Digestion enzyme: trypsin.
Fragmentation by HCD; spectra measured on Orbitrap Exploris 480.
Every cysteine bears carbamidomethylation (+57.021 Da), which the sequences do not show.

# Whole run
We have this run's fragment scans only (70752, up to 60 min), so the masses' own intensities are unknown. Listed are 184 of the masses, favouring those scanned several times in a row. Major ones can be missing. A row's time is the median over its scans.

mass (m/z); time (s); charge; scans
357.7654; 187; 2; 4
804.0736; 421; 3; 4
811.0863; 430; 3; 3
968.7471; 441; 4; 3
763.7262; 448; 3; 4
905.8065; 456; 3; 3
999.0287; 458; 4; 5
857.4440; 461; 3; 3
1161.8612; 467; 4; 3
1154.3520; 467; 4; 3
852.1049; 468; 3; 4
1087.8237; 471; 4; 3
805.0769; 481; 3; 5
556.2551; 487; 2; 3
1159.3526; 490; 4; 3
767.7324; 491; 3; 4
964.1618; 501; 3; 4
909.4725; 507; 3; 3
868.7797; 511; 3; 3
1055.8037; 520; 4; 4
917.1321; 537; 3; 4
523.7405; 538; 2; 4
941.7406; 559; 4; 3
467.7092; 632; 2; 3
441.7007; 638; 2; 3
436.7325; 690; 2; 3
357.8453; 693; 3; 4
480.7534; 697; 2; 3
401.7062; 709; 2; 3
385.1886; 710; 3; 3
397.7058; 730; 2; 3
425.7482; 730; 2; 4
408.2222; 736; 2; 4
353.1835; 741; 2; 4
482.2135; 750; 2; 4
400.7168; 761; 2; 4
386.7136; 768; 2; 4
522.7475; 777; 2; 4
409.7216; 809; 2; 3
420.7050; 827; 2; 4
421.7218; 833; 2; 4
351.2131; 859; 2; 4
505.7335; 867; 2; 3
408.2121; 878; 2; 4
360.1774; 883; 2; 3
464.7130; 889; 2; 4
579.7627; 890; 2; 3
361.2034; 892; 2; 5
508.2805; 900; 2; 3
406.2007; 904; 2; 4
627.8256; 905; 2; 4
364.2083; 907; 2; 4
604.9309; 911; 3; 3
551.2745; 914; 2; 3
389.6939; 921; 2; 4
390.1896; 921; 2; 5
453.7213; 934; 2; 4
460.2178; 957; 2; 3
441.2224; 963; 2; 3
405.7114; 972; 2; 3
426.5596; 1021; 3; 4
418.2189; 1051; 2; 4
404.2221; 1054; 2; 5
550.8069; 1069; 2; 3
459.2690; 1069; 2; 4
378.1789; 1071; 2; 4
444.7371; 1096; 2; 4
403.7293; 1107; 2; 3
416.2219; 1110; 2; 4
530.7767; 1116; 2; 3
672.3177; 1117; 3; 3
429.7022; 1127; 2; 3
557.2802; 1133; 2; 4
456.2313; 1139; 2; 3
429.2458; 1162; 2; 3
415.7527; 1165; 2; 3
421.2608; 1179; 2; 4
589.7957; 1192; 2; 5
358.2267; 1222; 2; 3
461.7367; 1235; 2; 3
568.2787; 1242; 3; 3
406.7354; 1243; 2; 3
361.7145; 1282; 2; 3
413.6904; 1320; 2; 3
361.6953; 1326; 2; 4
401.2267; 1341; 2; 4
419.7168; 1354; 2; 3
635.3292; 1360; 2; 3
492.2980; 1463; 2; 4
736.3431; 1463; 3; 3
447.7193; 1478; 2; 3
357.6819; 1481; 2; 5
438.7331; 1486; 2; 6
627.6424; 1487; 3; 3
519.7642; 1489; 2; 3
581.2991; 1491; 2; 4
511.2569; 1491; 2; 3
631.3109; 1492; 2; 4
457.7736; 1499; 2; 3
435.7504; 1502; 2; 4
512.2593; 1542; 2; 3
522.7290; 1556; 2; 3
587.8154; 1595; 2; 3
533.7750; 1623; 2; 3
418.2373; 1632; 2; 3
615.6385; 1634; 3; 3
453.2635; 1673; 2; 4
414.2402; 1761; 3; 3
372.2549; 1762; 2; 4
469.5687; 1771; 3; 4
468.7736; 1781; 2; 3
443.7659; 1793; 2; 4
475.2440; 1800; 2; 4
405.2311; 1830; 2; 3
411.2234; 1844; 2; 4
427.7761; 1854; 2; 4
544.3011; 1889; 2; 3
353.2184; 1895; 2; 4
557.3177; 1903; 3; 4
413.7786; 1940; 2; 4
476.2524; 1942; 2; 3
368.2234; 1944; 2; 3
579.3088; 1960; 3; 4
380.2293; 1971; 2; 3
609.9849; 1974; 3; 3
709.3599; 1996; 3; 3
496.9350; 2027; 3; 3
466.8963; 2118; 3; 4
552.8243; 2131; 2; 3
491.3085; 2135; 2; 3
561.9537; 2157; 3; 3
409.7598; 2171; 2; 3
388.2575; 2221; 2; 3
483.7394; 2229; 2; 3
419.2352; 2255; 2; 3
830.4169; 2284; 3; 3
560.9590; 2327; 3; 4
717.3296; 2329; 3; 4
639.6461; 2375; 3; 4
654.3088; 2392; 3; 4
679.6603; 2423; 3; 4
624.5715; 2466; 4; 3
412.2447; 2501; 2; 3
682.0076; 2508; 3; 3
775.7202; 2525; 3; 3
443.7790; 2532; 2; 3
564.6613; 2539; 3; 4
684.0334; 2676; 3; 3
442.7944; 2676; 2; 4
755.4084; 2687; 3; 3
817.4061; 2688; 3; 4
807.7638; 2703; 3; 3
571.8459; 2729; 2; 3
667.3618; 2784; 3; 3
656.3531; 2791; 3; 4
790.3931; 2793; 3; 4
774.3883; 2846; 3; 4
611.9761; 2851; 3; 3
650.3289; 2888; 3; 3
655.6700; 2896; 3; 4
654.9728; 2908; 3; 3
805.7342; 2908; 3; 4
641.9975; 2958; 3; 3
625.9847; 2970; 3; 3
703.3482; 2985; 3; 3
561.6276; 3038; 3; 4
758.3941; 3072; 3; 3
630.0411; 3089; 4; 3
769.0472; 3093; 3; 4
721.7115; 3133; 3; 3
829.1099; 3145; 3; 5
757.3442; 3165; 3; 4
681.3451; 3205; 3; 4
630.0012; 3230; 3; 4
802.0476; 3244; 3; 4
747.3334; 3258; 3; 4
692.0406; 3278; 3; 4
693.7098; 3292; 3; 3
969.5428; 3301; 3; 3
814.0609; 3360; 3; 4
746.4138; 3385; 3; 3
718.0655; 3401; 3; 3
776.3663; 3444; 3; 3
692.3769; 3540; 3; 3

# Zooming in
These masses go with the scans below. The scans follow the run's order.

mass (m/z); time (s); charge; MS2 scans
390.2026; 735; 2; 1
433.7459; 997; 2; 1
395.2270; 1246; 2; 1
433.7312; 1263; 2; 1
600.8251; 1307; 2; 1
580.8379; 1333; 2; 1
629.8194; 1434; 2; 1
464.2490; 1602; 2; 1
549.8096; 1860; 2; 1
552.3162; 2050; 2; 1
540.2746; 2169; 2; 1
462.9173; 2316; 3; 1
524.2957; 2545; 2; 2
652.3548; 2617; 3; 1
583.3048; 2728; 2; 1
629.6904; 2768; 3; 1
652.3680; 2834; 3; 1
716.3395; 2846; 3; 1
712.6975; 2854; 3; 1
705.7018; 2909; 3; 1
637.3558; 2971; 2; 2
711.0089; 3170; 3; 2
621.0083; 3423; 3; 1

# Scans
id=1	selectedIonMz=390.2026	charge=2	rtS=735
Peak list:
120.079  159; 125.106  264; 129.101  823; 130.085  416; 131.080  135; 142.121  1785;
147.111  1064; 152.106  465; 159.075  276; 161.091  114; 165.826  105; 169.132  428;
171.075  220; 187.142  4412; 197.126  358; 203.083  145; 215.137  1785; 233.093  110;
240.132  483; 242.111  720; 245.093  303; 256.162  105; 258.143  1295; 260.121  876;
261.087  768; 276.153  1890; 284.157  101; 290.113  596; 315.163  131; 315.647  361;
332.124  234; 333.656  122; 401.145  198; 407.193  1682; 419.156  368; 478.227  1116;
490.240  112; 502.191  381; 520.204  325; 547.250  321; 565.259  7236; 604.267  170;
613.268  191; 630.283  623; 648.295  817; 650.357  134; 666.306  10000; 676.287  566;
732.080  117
Fragment assignments: 147.111 is y1 +K | 276.153 is y2 +E | 407.193 is y3 +M | 478.227 is y4 +A | 565.259 is y5 +S | 666.306 is y6 +T | 333.656 is y6²⁺ | 215.137 is b2 +IT | 129.101 is y1-H2O | 130.085 is y1-NH3 | 258.143 is y2-H2O | 547.250 is y5-H2O | 648.295 is y6-H2O | 197.126 is b2-H2O | 284.157 is b3-H2O | 187.142 is a2 | 131.080 is internal SA-CO | 159.075 is internal SA | 203.083 is internal AM | 233.093 is internal ME-CO | 242.111 is internal TSA-H2O | 260.121 is internal TSA | 261.087 is internal ME | 290.113 is internal SAM | 332.124 is internal AME | 419.156 is internal SAME
Match: ITSAMEK
How sure: near certain, 99%

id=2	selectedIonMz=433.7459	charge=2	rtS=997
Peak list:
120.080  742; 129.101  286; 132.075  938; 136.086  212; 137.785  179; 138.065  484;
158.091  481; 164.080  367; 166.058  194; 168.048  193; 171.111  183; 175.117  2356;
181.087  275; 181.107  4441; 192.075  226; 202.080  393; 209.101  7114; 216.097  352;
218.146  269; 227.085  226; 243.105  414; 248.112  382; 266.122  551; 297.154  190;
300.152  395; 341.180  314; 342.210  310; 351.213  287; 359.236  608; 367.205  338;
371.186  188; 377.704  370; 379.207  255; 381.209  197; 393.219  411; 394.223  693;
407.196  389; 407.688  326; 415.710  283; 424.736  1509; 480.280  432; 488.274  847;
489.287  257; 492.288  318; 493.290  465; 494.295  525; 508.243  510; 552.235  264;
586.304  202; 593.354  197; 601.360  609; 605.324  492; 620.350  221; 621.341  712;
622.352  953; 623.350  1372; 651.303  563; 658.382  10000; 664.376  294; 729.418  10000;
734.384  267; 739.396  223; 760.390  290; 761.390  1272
Fragment assignments: 175.117 is y1 +R | 359.236 is y3 +LA | 488.274 is y4 +E | 601.360 is y5 +I | 658.382 is y6 +G | 729.418 is y7 +A | 209.101 is b2 +HA | 266.122 is b3 +G | 379.207 is b4 +I | 508.243 is b5 +E | 158.091 is y1-NH3 | 342.210 is y3-NH3 | 248.112 is b3-H2O | 181.107 is a2 | 351.213 is a4 | 424.736 is precursor-H2O²⁺ | 171.111 is internal GI | 300.152 is internal GIE | 371.186 is internal AGIE
Match: HAGIELAR
How sure: near certain, 99%

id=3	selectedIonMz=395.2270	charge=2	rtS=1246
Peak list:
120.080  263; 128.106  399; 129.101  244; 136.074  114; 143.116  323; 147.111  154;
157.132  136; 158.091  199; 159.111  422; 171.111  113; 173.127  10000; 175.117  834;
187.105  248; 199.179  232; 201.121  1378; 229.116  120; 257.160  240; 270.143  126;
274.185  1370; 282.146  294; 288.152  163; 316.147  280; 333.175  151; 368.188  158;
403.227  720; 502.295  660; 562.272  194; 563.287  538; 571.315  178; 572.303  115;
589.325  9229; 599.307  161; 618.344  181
Fragment assignments: 175.117 is y1 +R | 274.185 is y2 +V | 403.227 is y3 +E | 502.295 is y4 +V | 589.325 is y5 +S | 201.121 is b2 +SI | 288.152 is b3 +S | 158.091 is y1-NH3 | 257.160 is y2-NH3 | 571.315 is y5-H2O | 572.303 is y5-NH3 | 270.143 is b3-H2O | 173.127 is a2 | 159.111 is internal SV-CO | 187.105 is internal SV | 229.116 is internal VE | 316.147 is internal SVE
Match: SISVEVR
How sure: near certain, 98%

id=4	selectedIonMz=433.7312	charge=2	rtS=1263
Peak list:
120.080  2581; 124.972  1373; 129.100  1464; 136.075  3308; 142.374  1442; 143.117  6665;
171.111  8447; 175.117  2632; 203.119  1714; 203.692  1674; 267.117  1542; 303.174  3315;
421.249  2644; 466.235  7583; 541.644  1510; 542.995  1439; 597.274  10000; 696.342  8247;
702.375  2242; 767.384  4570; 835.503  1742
Fragment assignments: 175.117 is y1 +R | 303.174 is y3 +AG | 466.235 is y4 +Y | 597.274 is y5 +M | 696.342 is y6 +V | 767.384 is y7 +A | 171.111 is b2 +VA | 143.117 is a2 | 136.075 is immonium Y
Match: VAVMYAGR
How sure: near certain, 99%

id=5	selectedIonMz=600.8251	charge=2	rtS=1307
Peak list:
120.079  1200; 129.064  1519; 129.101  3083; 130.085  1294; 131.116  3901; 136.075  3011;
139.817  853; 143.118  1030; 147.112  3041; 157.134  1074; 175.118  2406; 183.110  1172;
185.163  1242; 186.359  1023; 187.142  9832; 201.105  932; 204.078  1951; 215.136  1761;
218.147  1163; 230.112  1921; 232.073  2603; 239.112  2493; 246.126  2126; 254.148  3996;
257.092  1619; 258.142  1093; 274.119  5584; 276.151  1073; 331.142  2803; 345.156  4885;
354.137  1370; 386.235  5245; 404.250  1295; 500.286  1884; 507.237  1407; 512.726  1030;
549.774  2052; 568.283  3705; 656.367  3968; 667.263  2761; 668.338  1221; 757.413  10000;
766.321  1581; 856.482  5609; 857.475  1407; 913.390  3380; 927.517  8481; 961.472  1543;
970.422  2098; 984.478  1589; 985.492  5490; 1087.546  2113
Fragment assignments: 147.112 is y1 +K | 218.147 is y2 +A | 386.235 is y4 +PA | 656.367 is y7 +GVN | 757.413 is y8 +T | 856.482 is y9 +V | 927.517 is y10 +A | 1087.546 is y11 +C | 274.119 is b2 +IC | 345.156 is b3 +A | 129.101 is y1-H2O | 130.085 is y1-NH3 | 246.126 is a2 | 258.142 is internal VTG | 331.142 is internal CAV
Match: ICAVTGVNPAAK
How sure: near certain, 99%

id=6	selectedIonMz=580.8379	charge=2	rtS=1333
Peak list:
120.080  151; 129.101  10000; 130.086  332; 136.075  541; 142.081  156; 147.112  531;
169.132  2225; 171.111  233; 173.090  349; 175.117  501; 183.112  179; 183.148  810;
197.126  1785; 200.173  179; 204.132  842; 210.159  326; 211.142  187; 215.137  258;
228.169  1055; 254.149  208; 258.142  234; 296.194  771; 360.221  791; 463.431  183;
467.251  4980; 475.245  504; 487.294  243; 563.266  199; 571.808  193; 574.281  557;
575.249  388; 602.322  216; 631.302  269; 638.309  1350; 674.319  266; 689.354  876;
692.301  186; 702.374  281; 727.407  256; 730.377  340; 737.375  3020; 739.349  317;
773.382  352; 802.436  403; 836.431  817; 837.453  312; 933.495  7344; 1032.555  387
Fragment assignments: 147.112 is y1 +K | 204.132 is y2 +G | 360.221 is y4 +GV | 475.245 is y5 +D | 638.309 is y6 +Y | 737.375 is y7 +V | 933.495 is y9 +PV | 467.251 is y9²⁺ | 1032.555 is y10 +V | 228.169 is b2 +KV | 129.101 is y1-H2O | 130.086 is y1-NH3 | 210.159 is b2-H2O | 211.142 is b2-NH3 | 200.173 is a2 | 169.132 is internal VP-CO | 197.126 is internal VP | 296.194 is internal VPV | 574.281 is internal PVVYD | 631.302 is internal PVVYDG | 136.075 is immonium Y
Match: KVPVVYDGVGK
How sure: near certain, 99%

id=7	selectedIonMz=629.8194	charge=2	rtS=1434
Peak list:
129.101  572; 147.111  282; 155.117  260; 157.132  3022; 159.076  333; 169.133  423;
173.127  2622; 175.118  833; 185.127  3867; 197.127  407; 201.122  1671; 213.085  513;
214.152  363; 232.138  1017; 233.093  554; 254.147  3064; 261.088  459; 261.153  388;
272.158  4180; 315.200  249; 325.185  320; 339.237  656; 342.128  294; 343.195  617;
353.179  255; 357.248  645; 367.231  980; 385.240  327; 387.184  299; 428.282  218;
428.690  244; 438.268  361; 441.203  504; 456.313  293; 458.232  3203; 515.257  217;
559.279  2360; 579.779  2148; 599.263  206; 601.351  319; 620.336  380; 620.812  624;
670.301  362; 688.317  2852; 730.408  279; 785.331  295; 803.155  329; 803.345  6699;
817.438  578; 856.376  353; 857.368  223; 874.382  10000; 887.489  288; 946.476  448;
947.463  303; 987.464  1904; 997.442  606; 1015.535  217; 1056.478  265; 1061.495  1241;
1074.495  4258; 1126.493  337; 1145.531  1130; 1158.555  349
Fragment assignments: 175.118 is y1 +R | 232.138 is y2 +G | 458.232 is y4 +PE | 559.279 is y5 +T | 688.317 is y6 +E | 803.345 is y7 +D | 874.382 is y8 +A | 987.464 is y9 +L | 1074.495 is y10 +S | 1145.531 is y11 +A | 185.127 is b2 +LA | 272.158 is b3 +S | 385.240 is b4 +L | 441.203 is y4-NH3 | 785.331 is y7-H2O | 856.376 is y8-H2O | 428.690 is y8-H2O²⁺ | 1056.478 is y10-H2O | 254.147 is b3-H2O | 367.231 is b4-H2O | 438.268 is b5-H2O | 157.132 is a2 | 357.248 is a4 | 620.812 is precursor-H2O²⁺ | 159.076 is internal AS | 173.127 is internal SL-CO | 201.122 is internal SL | 343.195 is internal ASLA | 387.184 is internal SLAD
Match: LASLADETPEGR
How sure: near certain, 99%

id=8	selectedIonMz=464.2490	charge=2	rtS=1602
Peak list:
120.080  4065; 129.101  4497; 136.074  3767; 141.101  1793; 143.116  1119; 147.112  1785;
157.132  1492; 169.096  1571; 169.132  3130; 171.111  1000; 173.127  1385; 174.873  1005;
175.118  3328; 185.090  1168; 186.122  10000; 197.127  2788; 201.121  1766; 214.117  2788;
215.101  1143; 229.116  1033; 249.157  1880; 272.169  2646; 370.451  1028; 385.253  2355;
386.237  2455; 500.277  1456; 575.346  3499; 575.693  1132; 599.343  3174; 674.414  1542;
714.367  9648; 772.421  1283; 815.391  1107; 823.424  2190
Fragment assignments: 175.118 is y1 +R | 272.169 is y2 +P | 385.253 is y3 +I | 500.277 is y4 +D | 599.343 is y5 +V | 714.367 is y6 +D | 214.117 is b2 +NV | 186.122 is a2 | 201.121 is internal DI-CO | 215.101 is internal VD | 229.116 is internal DI
Match: NVDVDIPR
How sure: near certain, 98%

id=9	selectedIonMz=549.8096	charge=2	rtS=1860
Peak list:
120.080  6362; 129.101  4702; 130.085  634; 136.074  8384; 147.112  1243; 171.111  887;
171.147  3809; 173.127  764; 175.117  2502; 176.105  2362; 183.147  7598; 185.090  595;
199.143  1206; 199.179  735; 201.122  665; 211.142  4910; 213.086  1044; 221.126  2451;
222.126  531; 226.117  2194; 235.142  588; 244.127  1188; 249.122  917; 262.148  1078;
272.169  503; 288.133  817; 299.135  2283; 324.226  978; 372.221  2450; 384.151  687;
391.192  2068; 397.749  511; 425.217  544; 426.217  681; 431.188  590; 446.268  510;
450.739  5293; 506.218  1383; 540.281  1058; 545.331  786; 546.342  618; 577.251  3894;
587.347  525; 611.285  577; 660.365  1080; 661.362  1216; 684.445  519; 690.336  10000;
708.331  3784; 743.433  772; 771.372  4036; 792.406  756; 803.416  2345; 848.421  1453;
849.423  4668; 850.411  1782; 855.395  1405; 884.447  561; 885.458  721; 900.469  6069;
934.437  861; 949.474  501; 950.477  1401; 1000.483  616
Fragment assignments: 175.117 is y1 +R | 262.148 is y2 +S | 391.192 is y3 +E | 506.218 is y4 +D | 577.251 is y5 +A | 690.336 is y6 +L | 803.416 is y7 +I | 900.469 is y8 +P | 450.739 is y8²⁺ | 199.143 is b2 +VV | 171.147 is a2 | 324.226 is internal PIL
Match: VVPILADESR
How sure: near certain, 99%

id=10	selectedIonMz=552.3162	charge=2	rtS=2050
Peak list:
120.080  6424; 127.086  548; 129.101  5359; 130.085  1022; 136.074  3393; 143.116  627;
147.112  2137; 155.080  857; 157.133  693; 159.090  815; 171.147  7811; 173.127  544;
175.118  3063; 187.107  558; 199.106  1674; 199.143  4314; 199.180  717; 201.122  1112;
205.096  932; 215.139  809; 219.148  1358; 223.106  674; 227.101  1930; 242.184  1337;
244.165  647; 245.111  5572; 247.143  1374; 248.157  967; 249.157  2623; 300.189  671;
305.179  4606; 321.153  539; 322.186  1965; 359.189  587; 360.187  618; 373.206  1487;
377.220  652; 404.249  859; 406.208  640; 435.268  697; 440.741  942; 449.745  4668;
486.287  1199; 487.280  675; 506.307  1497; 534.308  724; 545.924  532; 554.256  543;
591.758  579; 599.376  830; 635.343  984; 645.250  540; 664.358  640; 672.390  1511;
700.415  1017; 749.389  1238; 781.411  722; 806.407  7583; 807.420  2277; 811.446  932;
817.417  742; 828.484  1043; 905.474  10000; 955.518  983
Fragment assignments: 175.118 is y1 +R | 322.186 is y2 +F | 435.268 is y3 +L | 506.307 is y4 +A | 635.343 is y5 +E | 749.389 is y6 +N | 806.407 is y7 +G | 905.474 is y8 +V | 199.143 is b2 +VV | 171.147 is a2 | 120.080 is immonium F
Match: VVVGNEALFR
How sure: toss-up, 50%
Other contenders: VVVGNEAIFR (toss-up, 50%)

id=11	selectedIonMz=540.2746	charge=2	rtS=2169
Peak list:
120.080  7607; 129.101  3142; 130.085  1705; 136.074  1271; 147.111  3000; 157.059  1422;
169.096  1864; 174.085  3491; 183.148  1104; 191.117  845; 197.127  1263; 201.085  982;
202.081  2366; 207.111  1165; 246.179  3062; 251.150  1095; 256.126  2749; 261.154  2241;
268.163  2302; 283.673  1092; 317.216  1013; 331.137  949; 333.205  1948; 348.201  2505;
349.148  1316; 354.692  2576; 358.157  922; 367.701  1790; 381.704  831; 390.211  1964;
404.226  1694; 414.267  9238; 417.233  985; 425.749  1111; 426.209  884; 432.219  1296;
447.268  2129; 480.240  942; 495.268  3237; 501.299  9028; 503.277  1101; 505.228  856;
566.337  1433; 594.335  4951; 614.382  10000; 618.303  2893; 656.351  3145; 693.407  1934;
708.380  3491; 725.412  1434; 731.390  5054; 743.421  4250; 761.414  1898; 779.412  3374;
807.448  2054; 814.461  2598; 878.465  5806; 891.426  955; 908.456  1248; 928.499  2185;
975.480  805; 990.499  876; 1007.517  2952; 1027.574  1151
Fragment assignments: 147.111 is y1 +K | 261.154 is y2 +N | 503.277 is y4 +EI | 618.303 is y5 +D | 731.390 is y6 +L | 878.465 is y7 +F | 202.081 is b2 +NS | 349.148 is b3 +F | 129.101 is y1-H2O | 130.085 is y1-NH3 | 331.137 is b3-H2O | 174.085 is a2 | 358.157 is internal LDE | 505.228 is internal FLDE | 120.080 is immonium F
Match: NSFLDEINK
How sure: near certain, 99%
Looks chimeric with: VPLHFINAEVSPAVK (3+, m/z 540.98): 197.127 is b2 | 246.179 is y2 | 317.216 is y3 | 414.267 is y4 | 447.268 is b4 | 501.299 is y5 | 594.335 is b5 | 1027.574 is y10

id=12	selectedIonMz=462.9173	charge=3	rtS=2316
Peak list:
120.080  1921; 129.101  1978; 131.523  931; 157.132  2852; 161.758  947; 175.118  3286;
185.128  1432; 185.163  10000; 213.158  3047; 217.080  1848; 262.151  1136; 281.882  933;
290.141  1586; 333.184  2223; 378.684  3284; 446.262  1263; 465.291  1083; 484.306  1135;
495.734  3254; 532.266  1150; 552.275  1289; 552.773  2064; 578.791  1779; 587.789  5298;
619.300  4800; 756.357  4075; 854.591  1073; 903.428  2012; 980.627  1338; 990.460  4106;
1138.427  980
Fragment assignments: 175.118 is y1 +R | 290.141 is y2 +D | 532.266 is y4 +LE | 619.300 is y5 +S | 756.357 is y6 +H | 378.684 is y6²⁺ | 903.428 is y7 +F | 990.460 is y8 +S | 495.734 is y8²⁺ | 552.275 is y9²⁺ +L | 587.789 is y10²⁺ +A | 213.158 is b2 +LV | 484.306 is b5 +ALS | 578.791 is y10-H2O²⁺ | 185.163 is a2 | 157.132 is internal AL-CO | 185.128 is internal AL | 120.080 is immonium F
Match: LVALSFHSLEDR
How sure: very likely, 85%
Other contenders: LAVISFHSLEDR (long shot, 10%)

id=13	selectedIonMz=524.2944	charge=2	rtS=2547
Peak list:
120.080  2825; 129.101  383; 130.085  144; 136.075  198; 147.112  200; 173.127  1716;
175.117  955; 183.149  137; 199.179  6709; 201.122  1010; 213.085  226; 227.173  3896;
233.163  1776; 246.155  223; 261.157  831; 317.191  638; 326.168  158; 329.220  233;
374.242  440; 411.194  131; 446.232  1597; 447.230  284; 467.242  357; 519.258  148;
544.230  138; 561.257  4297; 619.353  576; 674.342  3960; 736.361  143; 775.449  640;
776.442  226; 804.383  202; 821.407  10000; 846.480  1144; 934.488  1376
Fragment assignments: 175.117 is y1 +R | 246.155 is y2 +A | 317.191 is y3 +A | 446.232 is y4 +E | 561.257 is y5 +D | 674.342 is y6 +L | 821.407 is y7 +F | 934.488 is y8 +L | 227.173 is b2 +LL | 374.242 is b3 +F | 544.230 is y5-NH3 | 804.383 is y7-NH3 | 199.179 is a2 | 233.163 is internal LF-CO | 261.157 is internal LF | 120.080 is immonium F
Match: LLFLDEAAR
How sure: near certain, 99%

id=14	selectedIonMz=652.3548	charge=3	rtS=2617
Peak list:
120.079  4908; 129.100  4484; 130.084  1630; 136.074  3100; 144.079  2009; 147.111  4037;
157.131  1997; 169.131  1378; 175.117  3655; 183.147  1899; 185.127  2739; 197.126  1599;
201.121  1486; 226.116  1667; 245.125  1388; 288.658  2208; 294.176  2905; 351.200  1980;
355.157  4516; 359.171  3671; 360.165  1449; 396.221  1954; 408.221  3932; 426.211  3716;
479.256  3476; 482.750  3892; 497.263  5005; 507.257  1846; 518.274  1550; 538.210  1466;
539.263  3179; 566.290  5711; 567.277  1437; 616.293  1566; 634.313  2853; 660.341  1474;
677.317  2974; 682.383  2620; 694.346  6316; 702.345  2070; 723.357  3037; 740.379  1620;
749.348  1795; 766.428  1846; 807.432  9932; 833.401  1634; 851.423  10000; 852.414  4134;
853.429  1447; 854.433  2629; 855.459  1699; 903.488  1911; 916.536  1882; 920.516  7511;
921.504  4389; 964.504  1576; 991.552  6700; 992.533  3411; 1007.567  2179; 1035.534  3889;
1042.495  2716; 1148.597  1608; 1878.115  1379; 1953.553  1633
Fragment assignments: 147.111 is y1 +K | 294.176 is y2 +F | 351.200 is y3 +G | 479.256 is y4 +Q | 566.290 is y5 +S | 694.346 is y6 +Q | 807.432 is y7 +L | 920.516 is y8 +L | 991.552 is y9 +A | 226.116 is b2 +PQ | 396.221 is b4 +GL | 497.263 is b5 +T | 723.357 is b7 +PE | 851.423 is b8 +Q | 964.504 is b9 +I | 1035.534 is b10 +A | 129.100 is y1-H2O | 130.084 is y1-NH3 | 677.317 is y6-NH3 | 903.488 is y8-NH3 | 833.401 is b8-H2O | 157.131 is internal IA-CO | 185.127 is internal IA | 355.157 is internal PEQ | 120.079 is immonium F
Match: PQGLTPEQIALLQSQGFK
How sure: near certain, 99%

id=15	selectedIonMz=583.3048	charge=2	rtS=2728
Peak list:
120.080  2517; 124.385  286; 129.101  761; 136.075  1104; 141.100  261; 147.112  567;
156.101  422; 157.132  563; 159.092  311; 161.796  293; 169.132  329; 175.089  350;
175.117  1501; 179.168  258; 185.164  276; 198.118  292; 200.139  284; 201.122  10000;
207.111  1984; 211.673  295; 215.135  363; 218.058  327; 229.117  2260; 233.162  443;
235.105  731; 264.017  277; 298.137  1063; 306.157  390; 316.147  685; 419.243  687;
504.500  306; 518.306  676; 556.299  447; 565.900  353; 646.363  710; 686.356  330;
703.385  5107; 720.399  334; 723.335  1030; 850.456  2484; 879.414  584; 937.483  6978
Fragment assignments: 175.117 is y1 +R | 306.157 is y2 +M | 419.243 is y3 +L | 518.306 is y4 +V | 646.363 is y5 +Q | 703.385 is y6 +G | 850.456 is y7 +F | 937.483 is y8 +S | 229.117 is b2 +DI | 316.147 is b3 +S | 686.356 is y6-NH3 | 298.137 is b3-H2O | 201.122 is a2 | 207.111 is internal SF-CO | 235.105 is internal SF | 120.080 is immonium F
Match: DISFGQVLMR
How sure: near certain, 99%

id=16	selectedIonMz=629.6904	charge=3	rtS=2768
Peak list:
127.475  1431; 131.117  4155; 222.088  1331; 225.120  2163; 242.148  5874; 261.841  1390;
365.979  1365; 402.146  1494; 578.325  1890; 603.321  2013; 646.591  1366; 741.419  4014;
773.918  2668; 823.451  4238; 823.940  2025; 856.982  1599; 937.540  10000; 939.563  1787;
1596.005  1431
Fragment assignments: 741.419 is y7 | 937.540 is y9 +PV | 603.321 is y11²⁺ +HM | 773.918 is y14²⁺ +VLE | 823.451 is y15²⁺ +V | 242.148 is b2 +LQ | 225.120 is b2-NH3
Match: LQVVLEHMPVGPDAILR
How sure: very likely, 90%

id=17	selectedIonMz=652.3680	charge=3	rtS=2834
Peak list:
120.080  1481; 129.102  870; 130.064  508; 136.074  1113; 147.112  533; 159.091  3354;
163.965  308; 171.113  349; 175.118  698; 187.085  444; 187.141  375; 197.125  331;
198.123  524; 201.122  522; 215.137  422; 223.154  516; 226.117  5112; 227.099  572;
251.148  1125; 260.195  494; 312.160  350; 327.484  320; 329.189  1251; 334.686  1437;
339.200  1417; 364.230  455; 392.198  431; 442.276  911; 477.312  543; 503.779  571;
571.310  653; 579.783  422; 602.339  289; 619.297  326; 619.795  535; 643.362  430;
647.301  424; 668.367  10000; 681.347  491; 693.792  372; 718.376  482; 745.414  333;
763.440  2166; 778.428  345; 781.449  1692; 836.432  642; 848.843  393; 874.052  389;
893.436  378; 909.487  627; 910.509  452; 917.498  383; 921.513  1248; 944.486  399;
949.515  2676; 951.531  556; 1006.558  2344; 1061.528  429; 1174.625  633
Fragment assignments: 175.118 is y1 +R | 329.189 is y3 +PG | 442.276 is y4 +I | 571.310 is y5 +E | 668.367 is y6 +P | 334.686 is y6²⁺ | 781.449 is y7 +I | 1006.558 is y9 +PQ | 503.779 is y9²⁺ | 251.148 is b2 +HI | 364.230 is b3 +L | 477.312 is b4 +I | 763.440 is b8 | 949.515 is b9 +W | 1174.625 is b11 +PQ | 312.160 is y3-NH3 | 223.154 is a2 | 198.123 is internal PQ-CO | 226.117 is internal PQ | 227.099 is internal PE | 339.200 is internal PQI | 159.091 is immonium W
Match: HILIATGGWPQIPEIPGR
How sure: near certain, 99%

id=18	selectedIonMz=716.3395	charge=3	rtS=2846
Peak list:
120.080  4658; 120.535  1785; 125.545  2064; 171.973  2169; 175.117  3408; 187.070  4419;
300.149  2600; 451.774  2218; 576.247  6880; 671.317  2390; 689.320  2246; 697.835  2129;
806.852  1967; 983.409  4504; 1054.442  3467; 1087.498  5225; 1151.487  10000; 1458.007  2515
Fragment assignments: 175.117 is y1 +R | 983.409 is y8 | 1054.442 is y9 +A | 1151.487 is y10 +P | 576.247 is y10²⁺ | 187.070 is b2 +GE | 300.149 is b3 +L | 689.320 is b8 | 1087.498 is y10-CH4SO | 671.317 is b8-H2O | 120.080 is immonium F
Match: GELFGAGGPPLPAGNM[+15.9949]LMMDR
How sure: long shot, 35%
Other contenders: GELFGAGGPPLPAGNMLM[+15.9949]MDR (long shot, 35%); GELFGAGGPPLPAGNMLMM[+15.9949]DR (long shot, 15%)

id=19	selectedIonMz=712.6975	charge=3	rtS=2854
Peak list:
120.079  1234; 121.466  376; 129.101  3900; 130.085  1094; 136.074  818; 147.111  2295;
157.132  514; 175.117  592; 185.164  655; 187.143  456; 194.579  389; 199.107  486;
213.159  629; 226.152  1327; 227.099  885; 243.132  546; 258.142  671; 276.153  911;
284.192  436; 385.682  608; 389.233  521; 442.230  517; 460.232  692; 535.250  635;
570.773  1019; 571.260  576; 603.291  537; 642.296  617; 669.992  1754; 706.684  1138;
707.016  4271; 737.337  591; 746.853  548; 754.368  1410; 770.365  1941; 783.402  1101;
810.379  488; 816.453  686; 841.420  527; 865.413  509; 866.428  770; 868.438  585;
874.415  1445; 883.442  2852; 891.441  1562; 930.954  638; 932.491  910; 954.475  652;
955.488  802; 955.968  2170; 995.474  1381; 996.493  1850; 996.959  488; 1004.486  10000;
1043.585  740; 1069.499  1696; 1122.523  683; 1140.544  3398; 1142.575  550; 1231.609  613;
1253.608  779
Fragment assignments: 147.111 is y1 +K | 276.153 is y2 +E | 389.233 is y3 +L | 932.491 is y8 | 1069.499 is y9 +D[+21.9819] | 535.250 is y9²⁺ | 1140.544 is y10 +A | 570.773 is y10²⁺ | 1253.608 is y11 +I | 783.402 is y14²⁺ +AQL | 891.441 is y16²⁺ +TD | 955.968 is y17²⁺ +E | 1004.486 is y18²⁺ +P | 669.992 is y18³⁺ | 226.152 is b2 +KP | 571.260 is b5 +ETD | 642.296 is b6 +A | 770.365 is b7 +Q | 385.682 is b7²⁺ | 883.442 is b8 +L | 442.230 is b8²⁺ | 810.379 is b15²⁺ | 874.415 is b16²⁺ +Q | 930.954 is b17²⁺ +L | 995.474 is b18²⁺ +E | 129.101 is y1-H2O | 130.085 is y1-NH3 | 258.142 is y2-H2O | 1122.523 is y10-H2O | 866.428 is b8-NH3 | 865.413 is b16-H2O²⁺ | 706.684 is precursor-H2O³⁺ | 707.016 is precursor-NH3³⁺ | 199.107 is internal PE-CO | 227.099 is internal PE | 243.132 is internal LE
Match: KPETDAQLIADSISQQLEK and a sodium ion in place of a proton (+21.982 Da), position not fixed by the fragments
How sure: very likely, 90%

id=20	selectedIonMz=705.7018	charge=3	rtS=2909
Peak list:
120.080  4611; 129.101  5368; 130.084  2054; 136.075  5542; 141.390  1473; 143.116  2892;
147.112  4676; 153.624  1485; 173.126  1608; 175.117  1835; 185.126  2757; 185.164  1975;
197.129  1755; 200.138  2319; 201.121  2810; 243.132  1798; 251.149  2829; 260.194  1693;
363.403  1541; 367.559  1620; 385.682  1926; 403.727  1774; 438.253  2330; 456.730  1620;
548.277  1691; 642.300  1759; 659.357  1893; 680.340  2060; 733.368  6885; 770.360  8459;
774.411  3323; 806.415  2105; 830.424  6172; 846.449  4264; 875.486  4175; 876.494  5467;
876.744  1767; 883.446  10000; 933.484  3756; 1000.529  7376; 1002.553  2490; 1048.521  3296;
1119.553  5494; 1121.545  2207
Compared with scan 19, the neutral mass is about 20.99 Da lighter. The peaks in common include that scan's b6, b7, b7²⁺, b8 and y1. Shifted by that mass: scan 19's y9 to 1048.521, y10 to 1119.553.
Fragment assignments: 147.112 is y1 +K | 733.368 is y6 | 846.449 is y7 +I | 933.484 is y8 +S | 1048.521 is y9 +D | 1119.553 is y10 +A | 830.424 is y15²⁺ | 642.300 is b6 | 770.360 is b7 +Q | 385.682 is b7²⁺ | 883.446 is b8 +L | 129.101 is y1-H2O | 130.084 is y1-NH3 | 173.126 is internal SI-CO | 185.126 is internal IA | 201.121 is internal SI | 243.132 is internal LE
Match: KPETDAQLIADSISQ[+0.9840]QLEK
How sure: toss-up, 55%
Other contenders: KPETDAQLIADSISQQ[+0.9840]LEK (toss-up, 40%)

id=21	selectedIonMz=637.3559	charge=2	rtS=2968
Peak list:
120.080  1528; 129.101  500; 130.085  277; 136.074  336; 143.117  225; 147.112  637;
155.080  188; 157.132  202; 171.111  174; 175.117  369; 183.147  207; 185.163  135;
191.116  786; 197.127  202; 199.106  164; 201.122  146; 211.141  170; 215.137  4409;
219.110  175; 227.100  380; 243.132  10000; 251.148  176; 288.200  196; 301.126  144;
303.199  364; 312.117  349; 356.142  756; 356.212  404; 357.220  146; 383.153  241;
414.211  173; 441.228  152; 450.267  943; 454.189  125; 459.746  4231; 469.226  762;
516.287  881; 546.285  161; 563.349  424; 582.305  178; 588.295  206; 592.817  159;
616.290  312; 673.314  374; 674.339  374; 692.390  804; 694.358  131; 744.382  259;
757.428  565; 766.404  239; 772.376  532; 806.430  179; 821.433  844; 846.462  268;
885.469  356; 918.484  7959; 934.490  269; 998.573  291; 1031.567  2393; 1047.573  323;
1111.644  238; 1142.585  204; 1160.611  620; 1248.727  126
Fragment assignments: 147.112 is y1 +K | 303.199 is y3 +GV | 450.267 is y4 +F | 563.349 is y5 +I | 692.390 is y6 +E | 821.433 is y7 +E | 918.484 is y8 +P | 459.746 is y8²⁺ | 1031.567 is y9 +L | 516.287 is y9²⁺ | 1160.611 is y10 +E | 243.132 is b2 +IE | 356.212 is b3 +L | 582.305 is b5 +PE | 129.101 is y1-H2O | 130.085 is y1-NH3 | 215.137 is a2 | 183.147 is internal LP-CO | 199.106 is internal PE-CO | 211.141 is internal LP | 227.100 is internal PE | 356.142 is internal PEE | 469.226 is internal ELPE | 616.290 is internal PEEIF | 673.314 is internal PEEIFG | 120.080 is immonium F
Match: IELPEEIFGVK
How sure: near certain, 99%

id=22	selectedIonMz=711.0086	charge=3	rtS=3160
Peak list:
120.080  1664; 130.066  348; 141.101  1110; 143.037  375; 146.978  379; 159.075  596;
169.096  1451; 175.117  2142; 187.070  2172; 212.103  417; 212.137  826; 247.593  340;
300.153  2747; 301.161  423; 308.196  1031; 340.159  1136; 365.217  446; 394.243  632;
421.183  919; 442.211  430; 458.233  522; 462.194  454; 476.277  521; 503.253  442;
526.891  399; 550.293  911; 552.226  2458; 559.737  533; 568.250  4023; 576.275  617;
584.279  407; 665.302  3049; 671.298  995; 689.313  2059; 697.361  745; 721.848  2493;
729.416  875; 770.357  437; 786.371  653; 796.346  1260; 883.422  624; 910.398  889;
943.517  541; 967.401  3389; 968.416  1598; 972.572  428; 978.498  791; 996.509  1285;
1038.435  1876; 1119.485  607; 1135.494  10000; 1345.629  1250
Fragment assignments: 175.117 is y1 +R | 421.183 is y3 +MD | 552.226 is y4 +M | 665.302 is y5 +L | 796.346 is y6 +M | 910.398 is y7 +N | 967.401 is y8 +G | 1038.435 is y9 +A | 1135.494 is y10 +P | 568.250 is y10²⁺ | 1345.629 is y12 +PL | 721.848 is y13²⁺ +P | 187.070 is b2 +GE | 300.153 is b3 +L | 689.313 is b8 | 786.371 is b9 +P | 883.422 is b10 +P | 996.509 is b11 +L | 559.737 is y10-NH3²⁺ | 770.357 is y15-NH3²⁺ | 671.298 is b8-H2O | 978.498 is b11-H2O | 159.075 is a2 | 141.101 is internal PA-CO | 169.096 is internal PA | 212.103 is internal GGP | 308.196 is internal PPL | 340.159 is internal PAGN | 365.217 is internal GPPL | 550.293 is internal PLPAGN | 584.279 is internal PAGNML | 120.080 is immonium F
Match: GELFGAGGPPLPAGNMLMMDR
How sure: near certain, 99%

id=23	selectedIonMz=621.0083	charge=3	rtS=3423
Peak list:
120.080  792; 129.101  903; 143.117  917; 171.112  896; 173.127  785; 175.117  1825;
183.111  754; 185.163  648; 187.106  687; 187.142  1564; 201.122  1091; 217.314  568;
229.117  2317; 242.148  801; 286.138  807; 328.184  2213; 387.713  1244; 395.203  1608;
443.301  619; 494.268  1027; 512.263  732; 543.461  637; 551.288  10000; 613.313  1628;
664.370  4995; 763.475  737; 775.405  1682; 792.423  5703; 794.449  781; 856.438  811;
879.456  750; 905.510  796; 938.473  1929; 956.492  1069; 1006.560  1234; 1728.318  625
Fragment assignments: 175.117 is y1 +R | 395.203 is y3 +GY | 494.268 is y4 +V | 551.288 is y5 +G | 664.370 is y6 +L | 792.423 is y7 +Q | 905.510 is y8 +I | 1006.560 is y9 +T | 229.117 is b2 +LD | 328.184 is b3 +V | 613.313 is b6 +LDG | 956.492 is b9 +LET | 775.405 is y7-NH3 | 938.473 is b9-H2O | 201.122 is a2 | 143.117 is internal GL-CO | 171.112 is internal GL | 242.148 is internal IQ | 286.138 is internal LDG
Match: LDVLDGLETIQLGVGYR
How sure: near certain, 99%

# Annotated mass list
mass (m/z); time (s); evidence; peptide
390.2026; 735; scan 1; ITSAMEK
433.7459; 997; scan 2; HAGIELAR
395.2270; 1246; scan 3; SISVEVR
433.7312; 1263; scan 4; VAVMYAGR
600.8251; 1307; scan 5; ICAVTGVNPAAK
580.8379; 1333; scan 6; KVPVVYDGVGK
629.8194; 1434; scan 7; LASLADETPEGR
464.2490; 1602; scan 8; NVDVDIPR
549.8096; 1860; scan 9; VVPILADESR
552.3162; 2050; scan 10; VVVGNEALFR (I or L uncertain)
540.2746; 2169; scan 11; NSFLDEINK
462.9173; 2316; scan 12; LVALSFHSLEDR
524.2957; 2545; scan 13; LLFLDEAAR
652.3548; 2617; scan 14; PQGLTPEQIALLQSQGFK
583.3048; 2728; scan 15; DISFGQVLMR
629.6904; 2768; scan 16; LQVVLEHMPVGPDAILR
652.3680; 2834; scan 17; HILIATGGWPQIPEIPGR
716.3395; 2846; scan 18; GELFGAGGPPLPAGNM[+15.9949]LMMDR (site uncertain)
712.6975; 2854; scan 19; KPETDAQLIADSISQQLEK plus a sodium ion in place of a proton (+21.982 Da), site not determined
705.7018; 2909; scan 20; KPETDAQLIADSISQ[+0.9840]QLEK (site uncertain)
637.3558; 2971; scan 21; IELPEEIFGVK
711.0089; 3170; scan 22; GELFGAGGPPLPAGNMLMMDR
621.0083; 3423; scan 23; LDVLDGLETIQLGVGYR